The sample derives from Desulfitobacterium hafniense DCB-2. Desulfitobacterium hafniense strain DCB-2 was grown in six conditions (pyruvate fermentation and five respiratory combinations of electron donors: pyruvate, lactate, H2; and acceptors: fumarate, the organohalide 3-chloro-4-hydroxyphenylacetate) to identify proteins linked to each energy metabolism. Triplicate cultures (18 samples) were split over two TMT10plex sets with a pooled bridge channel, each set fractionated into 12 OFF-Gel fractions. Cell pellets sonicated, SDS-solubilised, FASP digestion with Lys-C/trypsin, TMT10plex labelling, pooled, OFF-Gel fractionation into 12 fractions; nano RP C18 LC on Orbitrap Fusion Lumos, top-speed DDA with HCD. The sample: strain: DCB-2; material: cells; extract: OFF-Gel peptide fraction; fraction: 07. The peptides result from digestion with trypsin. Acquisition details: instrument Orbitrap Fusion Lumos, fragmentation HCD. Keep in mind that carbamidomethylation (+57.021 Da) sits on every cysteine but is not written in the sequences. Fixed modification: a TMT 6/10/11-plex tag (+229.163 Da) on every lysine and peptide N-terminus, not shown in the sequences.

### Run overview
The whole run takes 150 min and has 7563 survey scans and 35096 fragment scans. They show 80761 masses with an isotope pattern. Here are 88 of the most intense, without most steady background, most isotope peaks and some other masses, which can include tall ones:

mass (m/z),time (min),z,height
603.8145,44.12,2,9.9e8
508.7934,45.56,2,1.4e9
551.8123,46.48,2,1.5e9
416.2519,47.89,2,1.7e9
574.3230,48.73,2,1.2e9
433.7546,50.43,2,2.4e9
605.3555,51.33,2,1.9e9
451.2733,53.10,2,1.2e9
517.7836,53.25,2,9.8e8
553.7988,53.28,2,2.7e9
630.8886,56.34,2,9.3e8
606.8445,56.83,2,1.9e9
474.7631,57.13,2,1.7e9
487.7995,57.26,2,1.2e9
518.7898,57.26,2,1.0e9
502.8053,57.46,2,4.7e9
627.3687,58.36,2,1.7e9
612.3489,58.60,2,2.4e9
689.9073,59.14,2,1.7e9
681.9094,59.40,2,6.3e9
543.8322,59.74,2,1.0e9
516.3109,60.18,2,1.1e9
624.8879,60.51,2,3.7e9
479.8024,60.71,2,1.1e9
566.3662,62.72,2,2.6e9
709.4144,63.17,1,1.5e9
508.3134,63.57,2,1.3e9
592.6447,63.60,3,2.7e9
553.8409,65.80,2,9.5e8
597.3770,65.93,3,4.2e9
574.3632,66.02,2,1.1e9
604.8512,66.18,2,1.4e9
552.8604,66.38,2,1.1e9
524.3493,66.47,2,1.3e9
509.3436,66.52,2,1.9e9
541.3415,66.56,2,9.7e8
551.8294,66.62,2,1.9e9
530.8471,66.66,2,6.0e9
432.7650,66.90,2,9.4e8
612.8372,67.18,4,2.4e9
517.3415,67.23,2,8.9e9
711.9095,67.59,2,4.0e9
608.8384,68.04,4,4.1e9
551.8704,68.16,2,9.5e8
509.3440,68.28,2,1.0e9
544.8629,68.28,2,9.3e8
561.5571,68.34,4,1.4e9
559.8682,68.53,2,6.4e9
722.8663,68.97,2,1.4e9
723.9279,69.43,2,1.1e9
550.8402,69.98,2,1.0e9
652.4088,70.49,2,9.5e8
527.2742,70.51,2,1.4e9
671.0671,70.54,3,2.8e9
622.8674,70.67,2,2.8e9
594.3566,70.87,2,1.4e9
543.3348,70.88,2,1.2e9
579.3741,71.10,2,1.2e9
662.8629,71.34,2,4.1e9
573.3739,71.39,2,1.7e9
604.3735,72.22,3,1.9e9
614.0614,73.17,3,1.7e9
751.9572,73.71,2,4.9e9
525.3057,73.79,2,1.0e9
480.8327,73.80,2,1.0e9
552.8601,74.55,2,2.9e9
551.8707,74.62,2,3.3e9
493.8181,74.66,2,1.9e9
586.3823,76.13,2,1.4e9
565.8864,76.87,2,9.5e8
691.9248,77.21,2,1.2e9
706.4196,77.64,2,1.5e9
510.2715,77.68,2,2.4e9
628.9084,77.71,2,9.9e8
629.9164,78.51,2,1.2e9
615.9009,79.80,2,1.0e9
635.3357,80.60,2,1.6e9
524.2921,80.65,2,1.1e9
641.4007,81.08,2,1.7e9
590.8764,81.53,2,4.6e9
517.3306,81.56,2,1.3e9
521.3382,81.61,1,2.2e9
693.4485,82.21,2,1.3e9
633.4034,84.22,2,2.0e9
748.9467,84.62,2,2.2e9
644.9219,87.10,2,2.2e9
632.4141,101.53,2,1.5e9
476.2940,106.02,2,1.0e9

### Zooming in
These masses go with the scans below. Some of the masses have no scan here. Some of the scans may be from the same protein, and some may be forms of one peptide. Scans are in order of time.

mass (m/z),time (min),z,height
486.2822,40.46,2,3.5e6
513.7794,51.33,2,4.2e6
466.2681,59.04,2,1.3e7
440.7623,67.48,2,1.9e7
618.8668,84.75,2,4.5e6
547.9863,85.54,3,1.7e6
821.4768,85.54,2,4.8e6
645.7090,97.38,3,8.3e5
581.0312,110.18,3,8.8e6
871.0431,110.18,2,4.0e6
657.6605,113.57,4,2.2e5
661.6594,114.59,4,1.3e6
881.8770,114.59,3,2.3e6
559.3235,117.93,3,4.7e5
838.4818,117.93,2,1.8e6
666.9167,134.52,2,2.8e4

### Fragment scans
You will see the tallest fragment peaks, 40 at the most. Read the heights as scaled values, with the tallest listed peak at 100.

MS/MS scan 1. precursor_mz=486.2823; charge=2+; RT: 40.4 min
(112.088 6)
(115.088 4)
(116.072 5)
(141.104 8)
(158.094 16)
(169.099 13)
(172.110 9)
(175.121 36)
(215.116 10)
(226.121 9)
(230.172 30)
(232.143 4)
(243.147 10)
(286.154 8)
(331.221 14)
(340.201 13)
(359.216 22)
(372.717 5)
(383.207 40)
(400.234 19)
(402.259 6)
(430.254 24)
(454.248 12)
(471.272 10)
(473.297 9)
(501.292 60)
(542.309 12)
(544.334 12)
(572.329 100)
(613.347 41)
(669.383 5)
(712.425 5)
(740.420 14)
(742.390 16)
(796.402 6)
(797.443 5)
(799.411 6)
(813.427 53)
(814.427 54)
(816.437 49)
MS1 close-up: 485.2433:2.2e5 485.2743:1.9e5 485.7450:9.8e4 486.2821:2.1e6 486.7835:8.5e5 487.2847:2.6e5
Putative peptide: EAAAPAGR
Probability: 0.99
Alternative assignments: none close
Peaks accounted for: {"112.088": "imm(R-NH3)", "141.104": "int AP-CO", "158.094": "y1-NH3", "169.099": "int AP", "175.121": "y1", "215.116": "y2-NH3", "226.121": "int PAG", "230.172": "tag ion", "232.143": "y2", "286.154": "y3-NH3", "331.221": "a1", "359.216": "b1", "383.207": "y4-NH3", "400.234": "y4", "402.259": "a2", "430.254": "b2", "454.248": "y5-NH3", "471.272": "y5", "473.297": "a3", "501.292": "b3", "542.309": "y6", "544.334": "a4", "572.329": "b4", "613.347": "y7", "669.383": "b5", "712.425": "a6", "740.420": "b6", "797.443": "b7"}

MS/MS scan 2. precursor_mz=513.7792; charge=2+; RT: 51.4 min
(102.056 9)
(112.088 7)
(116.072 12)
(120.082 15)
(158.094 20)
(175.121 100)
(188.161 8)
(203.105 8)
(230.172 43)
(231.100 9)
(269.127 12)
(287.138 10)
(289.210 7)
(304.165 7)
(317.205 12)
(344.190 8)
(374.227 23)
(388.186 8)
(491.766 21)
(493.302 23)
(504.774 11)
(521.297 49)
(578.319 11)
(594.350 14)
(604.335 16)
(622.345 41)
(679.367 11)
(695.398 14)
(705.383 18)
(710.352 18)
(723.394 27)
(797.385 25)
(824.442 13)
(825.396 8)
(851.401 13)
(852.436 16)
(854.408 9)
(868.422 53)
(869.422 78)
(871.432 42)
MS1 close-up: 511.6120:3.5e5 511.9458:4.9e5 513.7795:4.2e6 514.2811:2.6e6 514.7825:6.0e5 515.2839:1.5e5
Putative peptide: SGFTTER
Probability: 0.99
Alternative assignments: none close
Peaks accounted for: {"102.056": "imm(E)", "112.088": "imm(R-NH3)", "120.082": "imm(F)", "158.094": "y1-NH3", "175.121": "y1", "203.105": "int TT", "230.172": "tag ion", "231.100": "int TE", "287.138": "y2-NH3", "289.210": "a1", "304.165": "y2", "317.205": "b1", "374.227": "b2", "388.186": "y3-NH3", "493.302": "a3", "504.774": "precursor-H2O++", "521.297": "b3", "594.350": "a4", "604.335": "b4-H2O", "622.345": "b4", "695.398": "a5", "705.383": "b5-H2O", "710.352": "y6", "723.394": "b5", "824.442": "a6", "852.436": "b6"}

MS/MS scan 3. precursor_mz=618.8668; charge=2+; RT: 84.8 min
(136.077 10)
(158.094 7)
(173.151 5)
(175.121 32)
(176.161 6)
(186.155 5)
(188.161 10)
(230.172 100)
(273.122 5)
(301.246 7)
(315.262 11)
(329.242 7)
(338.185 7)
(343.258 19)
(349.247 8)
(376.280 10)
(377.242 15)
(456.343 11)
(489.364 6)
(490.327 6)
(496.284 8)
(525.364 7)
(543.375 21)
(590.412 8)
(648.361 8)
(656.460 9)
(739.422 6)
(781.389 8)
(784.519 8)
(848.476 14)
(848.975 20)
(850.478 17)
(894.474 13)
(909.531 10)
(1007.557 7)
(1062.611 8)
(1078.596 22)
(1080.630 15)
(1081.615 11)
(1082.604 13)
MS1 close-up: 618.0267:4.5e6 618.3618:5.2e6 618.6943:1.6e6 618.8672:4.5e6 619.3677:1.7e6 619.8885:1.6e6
Putative peptide: LISIQYDR
Probability: 0.99
Alternative assignments: none close
Peaks accounted for: {"136.077": "imm(Y)", "158.094": "y1-NH3", "175.121": "y1", "230.172": "tag ion", "273.122": "y2-NH3", "315.262": "a1", "343.258": "b1", "456.343": "b2", "525.364": "b3-H2O", "543.375": "b3", "656.460": "b4", "781.389": "y6", "784.519": "b5", "894.474": "y7", "1062.611": "b7"}

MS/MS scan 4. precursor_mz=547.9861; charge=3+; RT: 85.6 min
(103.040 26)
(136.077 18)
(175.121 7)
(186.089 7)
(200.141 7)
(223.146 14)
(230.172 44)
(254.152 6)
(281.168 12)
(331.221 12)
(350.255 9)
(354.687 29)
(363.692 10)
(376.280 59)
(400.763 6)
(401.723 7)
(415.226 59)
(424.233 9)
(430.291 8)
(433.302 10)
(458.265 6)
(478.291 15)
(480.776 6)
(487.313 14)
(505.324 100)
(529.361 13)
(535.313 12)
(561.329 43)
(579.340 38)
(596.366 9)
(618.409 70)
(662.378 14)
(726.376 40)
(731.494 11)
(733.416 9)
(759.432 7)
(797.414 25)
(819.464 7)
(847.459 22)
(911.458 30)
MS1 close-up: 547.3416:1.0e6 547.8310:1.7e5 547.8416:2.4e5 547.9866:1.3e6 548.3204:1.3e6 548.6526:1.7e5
Putative peptide: TFTM(+15.99)ANIIEK
Probability: 0.99
Alternative assignments: none close
Peaks accounted for: {"186.089": "int AN", "230.172": "tag ion", "331.221": "b1", "376.280": "y1", "478.291": "b2", "487.313": "y2-H2O", "505.324": "y2", "561.329": "b3-H2O", "579.340": "b3", "618.409": "y3", "662.378": "b4-CH4SO", "726.376": "b4", "731.494": "y4", "733.416": "b5-CH4SO", "797.414": "b5", "847.459": "b6-CH4SO", "911.458": "b6"}

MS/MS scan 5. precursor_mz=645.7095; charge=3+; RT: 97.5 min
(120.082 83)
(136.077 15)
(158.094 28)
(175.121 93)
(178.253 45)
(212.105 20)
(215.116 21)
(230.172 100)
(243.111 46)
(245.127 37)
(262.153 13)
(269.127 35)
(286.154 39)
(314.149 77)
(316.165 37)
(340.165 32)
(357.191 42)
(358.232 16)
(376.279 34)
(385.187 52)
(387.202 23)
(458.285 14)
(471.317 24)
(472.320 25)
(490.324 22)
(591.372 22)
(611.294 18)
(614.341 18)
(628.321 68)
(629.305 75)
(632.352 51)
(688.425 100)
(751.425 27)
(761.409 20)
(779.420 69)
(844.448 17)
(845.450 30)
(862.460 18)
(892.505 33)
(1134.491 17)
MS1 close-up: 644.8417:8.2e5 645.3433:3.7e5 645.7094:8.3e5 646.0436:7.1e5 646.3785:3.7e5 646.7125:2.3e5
Putative peptide: IDSSFIQNIPTNK
Probability: 0.99
Alternative assignments: none close
Peaks accounted for: {"120.082": "imm(F)", "230.172": "tag ion", "376.279": "y1", "458.285": "b2", "490.324": "y2", "591.372": "y3", "614.341": "b4-H2O", "632.352": "b4", "688.425": "y4", "751.425": "a5", "761.409": "b5-H2O", "779.420": "b5", "892.505": "b6"}

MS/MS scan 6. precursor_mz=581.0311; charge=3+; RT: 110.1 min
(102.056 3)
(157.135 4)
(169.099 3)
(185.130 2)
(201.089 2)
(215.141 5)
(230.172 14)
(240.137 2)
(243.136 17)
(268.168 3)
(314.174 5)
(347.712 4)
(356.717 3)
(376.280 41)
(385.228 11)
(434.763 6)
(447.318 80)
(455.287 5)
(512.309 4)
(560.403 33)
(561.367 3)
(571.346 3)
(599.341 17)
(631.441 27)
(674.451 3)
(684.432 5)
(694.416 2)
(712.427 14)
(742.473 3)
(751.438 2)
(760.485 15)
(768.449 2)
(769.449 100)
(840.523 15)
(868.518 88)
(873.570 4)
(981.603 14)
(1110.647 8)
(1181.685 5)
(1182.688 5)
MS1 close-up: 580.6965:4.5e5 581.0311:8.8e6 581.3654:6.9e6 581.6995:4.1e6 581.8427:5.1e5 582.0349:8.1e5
Putative peptide: PQGSLGVLEALAK
Probability: 0.99
Alternative assignments: none close
Peaks accounted for: {"102.056": "imm(E)", "157.135": "int AL-CO", "185.130": "int AL", "201.089": "int EA", "215.141": "int LE-CO", "230.172": "tag ion", "243.136": "int LE", "314.174": "int LEA", "376.280": "y1", "447.318": "y2", "455.287": "b2", "512.309": "b3", "560.403": "y3", "571.346": "a4", "599.341": "b4", "631.441": "y4", "684.432": "a5", "694.416": "b5-H2O", "712.427": "b5", "742.473": "y5-H2O", "751.438": "b6-H2O", "760.485": "y5", "769.449": "b6", "840.523": "a7", "868.518": "b7", "873.570": "y6", "981.603": "b8", "1110.647": "b9", "1181.685": "b10", "1182.688": "b10 isotope"}

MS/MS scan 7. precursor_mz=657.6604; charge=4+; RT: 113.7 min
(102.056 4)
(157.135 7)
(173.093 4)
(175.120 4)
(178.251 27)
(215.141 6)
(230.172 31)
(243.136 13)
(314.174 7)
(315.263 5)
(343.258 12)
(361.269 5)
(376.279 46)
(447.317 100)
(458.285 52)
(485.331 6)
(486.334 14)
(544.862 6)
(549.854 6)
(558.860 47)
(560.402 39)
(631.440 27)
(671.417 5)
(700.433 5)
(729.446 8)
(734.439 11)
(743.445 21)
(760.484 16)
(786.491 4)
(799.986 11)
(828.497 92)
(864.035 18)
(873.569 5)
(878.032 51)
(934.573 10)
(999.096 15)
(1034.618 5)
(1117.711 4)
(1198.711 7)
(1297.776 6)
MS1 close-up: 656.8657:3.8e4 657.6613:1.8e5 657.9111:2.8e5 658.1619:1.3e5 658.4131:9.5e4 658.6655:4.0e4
Against scan 6, this peptide measures about 886.54 Da heavier. Recurring here: scan 6's y1, y2, y3, y4, y5 and y6.
Putative peptide: LDSLTKPQGSLGVLEALAK
Probability: 0.99
Alternative assignments: none close
Peaks accounted for: {"102.056": "imm(E)", "215.141": "int LT", "230.172": "tag ion", "243.136": "int LE", "314.174": "int LEA", "315.263": "a1", "343.258": "b1", "376.279": "y1", "447.317": "y2", "458.285": "b2", "549.854": "b6-H2O++", "558.860": "b6++", "560.402": "y3", "631.440": "y4", "671.417": "b8++", "734.439": "b10-H2O++", "743.445": "b10++", "760.484": "y5", "799.986": "b11++", "828.497": "b12++", "873.569": "y6", "878.032": "b13++", "934.573": "b14++", "999.096": "b15++", "1034.618": "b16++"}

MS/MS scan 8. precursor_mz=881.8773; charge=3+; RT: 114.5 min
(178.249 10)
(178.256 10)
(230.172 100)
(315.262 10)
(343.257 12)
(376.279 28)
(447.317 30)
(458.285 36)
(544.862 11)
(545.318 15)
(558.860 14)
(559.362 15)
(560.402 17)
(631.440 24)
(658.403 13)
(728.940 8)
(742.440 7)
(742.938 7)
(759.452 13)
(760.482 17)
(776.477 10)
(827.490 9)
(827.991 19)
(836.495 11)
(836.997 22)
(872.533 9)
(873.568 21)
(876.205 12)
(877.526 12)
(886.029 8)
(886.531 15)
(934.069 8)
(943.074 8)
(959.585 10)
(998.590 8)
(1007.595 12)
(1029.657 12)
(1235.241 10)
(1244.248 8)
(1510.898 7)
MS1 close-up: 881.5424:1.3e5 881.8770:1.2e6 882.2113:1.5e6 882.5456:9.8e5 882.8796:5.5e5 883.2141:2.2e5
Against scan 7, this peptide measures about 16.00 Da heavier. The peaks in common include that scan's b2, b6++, y1, y2, y3, y4, y5 and y6. Shifted by that mass, divided by the ion's charge: that scan's b12++ to 836.495, b13++ to 886.029.
Putative peptide: LDSLTKP(+15.99)QGSLGVLEALAK
Probability: 0.70
Alternative assignments: none close
Peaks accounted for: {"230.172": "tag ion", "315.262": "a1", "343.257": "b1", "376.279": "y1", "447.317": "y2", "458.285": "b2", "545.318": "b3", "558.860": "b6++", "559.362": "b6++ isotope", "560.402": "y3", "631.440": "y4", "658.403": "b4", "742.440": "b10-H2O++", "742.938": "b10-H2O++ isotope", "759.452": "b5", "760.482": "y5", "827.490": "b12-H2O++", "836.495": "b12++", "836.997": "b12++ isotope", "873.568": "y6", "876.205": "precursor-NH3+++", "886.029": "b13++", "886.531": "b13++ isotope", "998.590": "b15-NH3++", "1029.657": "y8"}

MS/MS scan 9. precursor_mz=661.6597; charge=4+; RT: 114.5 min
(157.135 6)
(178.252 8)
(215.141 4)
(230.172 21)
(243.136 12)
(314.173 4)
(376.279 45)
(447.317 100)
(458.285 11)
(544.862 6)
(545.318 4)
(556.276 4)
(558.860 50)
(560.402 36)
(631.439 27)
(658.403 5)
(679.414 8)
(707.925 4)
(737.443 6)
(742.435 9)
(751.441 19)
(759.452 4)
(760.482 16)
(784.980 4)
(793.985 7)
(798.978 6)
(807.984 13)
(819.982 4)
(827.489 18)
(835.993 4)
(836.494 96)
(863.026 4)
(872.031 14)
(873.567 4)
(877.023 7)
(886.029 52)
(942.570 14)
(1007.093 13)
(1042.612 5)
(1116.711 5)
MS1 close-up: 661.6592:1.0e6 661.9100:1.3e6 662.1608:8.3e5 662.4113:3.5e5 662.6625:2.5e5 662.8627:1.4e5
Relative to scan 7, the neutral mass is about 16.00 Da heavier. Shared peaks include scan 7's b2, b6++, y1, y2, y3, y4, y5 and y6. Moved by the same mass, divided by the ion's charge: that scan's b8++ to 679.414, b10++ to 751.441, b11++ to 807.984, b12++ to 836.494, b13++ to 886.029.
Putative peptide: LDSLTKP(+15.99)QGSLGVLEALAK
Probability: 0.60
Alternative assignments: none close
Peaks accounted for: {"215.141": "int LT", "230.172": "tag ion", "243.136": "int LE", "314.173": "int LEA", "376.279": "y1", "447.317": "y2", "458.285": "b2", "545.318": "b3", "556.276": "int P(+15.99)QGSLG", "558.860": "b6++", "560.402": "y3", "631.439": "y4", "658.403": "b4", "679.414": "b8++", "707.925": "b9++", "742.435": "b10-H2O++", "751.441": "b10++", "759.452": "b5", "760.482": "y5", "798.978": "b11-H2O++", "807.984": "b11++", "827.489": "b12-H2O++", "836.494": "b12++", "873.567": "y6", "877.023": "b13-H2O++", "886.029": "b13++", "942.570": "b14++", "1007.093": "b15++", "1042.612": "b16++", "1116.711": "b6"}

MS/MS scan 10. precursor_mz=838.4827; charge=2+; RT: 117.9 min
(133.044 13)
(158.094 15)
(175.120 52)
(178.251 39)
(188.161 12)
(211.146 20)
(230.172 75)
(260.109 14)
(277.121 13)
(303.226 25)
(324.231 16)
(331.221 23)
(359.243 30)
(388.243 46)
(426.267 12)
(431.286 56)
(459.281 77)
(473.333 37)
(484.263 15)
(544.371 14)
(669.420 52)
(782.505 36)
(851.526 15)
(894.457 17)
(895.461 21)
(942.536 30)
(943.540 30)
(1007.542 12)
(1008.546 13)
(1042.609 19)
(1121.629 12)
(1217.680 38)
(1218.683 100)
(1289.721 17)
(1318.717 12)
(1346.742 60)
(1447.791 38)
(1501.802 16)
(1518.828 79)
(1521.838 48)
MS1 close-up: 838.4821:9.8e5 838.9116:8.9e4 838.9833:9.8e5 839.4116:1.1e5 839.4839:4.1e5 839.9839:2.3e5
Putative peptide: TGAPLICVFELAR
Probability: 0.99
Alternative assignments: none close
Peaks accounted for: {"133.044": "imm(C(cam))", "158.094": "y1-NH3", "175.120": "y1", "211.146": "int PL", "230.172": "tag ion", "260.109": "int CV", "277.121": "int FE", "303.226": "a1", "324.231": "int PLI", "331.221": "b1", "359.243": "y3", "388.243": "b2", "431.286": "a3", "459.281": "b3", "484.263": "int PLIC", "669.420": "b5", "782.505": "b6", "894.457": "y7", "942.536": "b7", "943.540": "b7 isotope", "1007.542": "y8", "1008.546": "y8 isotope", "1217.680": "y10"}

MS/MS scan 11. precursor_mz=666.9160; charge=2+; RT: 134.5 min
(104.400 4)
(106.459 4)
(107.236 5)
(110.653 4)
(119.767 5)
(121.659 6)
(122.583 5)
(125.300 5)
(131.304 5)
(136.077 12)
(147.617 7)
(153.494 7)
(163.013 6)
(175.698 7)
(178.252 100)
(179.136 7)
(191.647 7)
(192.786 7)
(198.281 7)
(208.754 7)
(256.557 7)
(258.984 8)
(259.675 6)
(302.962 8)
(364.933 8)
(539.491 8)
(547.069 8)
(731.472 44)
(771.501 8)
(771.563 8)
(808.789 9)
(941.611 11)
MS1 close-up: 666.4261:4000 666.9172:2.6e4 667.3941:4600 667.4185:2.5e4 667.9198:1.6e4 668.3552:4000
Putative peptide: none found

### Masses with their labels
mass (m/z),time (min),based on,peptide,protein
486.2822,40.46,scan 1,EAAAPAGR,uvrB
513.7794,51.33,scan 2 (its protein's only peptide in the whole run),SGFTTER,Type I phosphodiesterase/nucleotide pyrophosphatase (B8G0G8) (rests on one peptide)
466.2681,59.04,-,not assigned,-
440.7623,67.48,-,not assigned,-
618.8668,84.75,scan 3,LISIQYDR,uvrB
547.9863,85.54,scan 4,TFTM(+15.99)ANIIEK,uvrB
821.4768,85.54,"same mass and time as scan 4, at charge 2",TFTM(+15.99)ANIIEK,uvrB
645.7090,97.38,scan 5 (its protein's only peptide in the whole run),IDSSFIQNIPTNK,Diguanylate cyclase/phosphodiesterase with PAS/PAC sensor(S) (B8FWP7) (rests on one peptide)
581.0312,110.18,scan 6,PQGSLGVLEALAK,cobT
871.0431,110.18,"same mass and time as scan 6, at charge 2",PQGSLGVLEALAK,cobT
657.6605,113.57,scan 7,LDSLTKPQGSLGVLEALAK,cobT
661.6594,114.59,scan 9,LDSLTKP(+15.99)QGSLGVLEALAK (uncertain),"cobT, if the peptide is right"
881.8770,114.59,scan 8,LDSLTKP(+15.99)QGSLGVLEALAK (uncertain),"cobT, if the peptide is right"
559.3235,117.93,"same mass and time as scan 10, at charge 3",TGAPLICVFELAR,DSY1309
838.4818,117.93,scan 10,TGAPLICVFELAR,DSY1309
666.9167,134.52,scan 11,not assigned,-

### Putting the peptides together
- Scans 1, 3 and 4: 3 peptides of UvrABC system protein B (uvrB, B8FYX8). These scans cover residues 44-53, 174-181 and 667-674 of its 683 residues.
- Scans 6 and 7: 2 peptides of Nicotinate-nucleotide--dimethylbenzimidazole phosphoribosyltransferase (cobT, B8G2F3). These scans cover residues 44-62 of its 368 residues. Scans 8 and 9 may belong here too.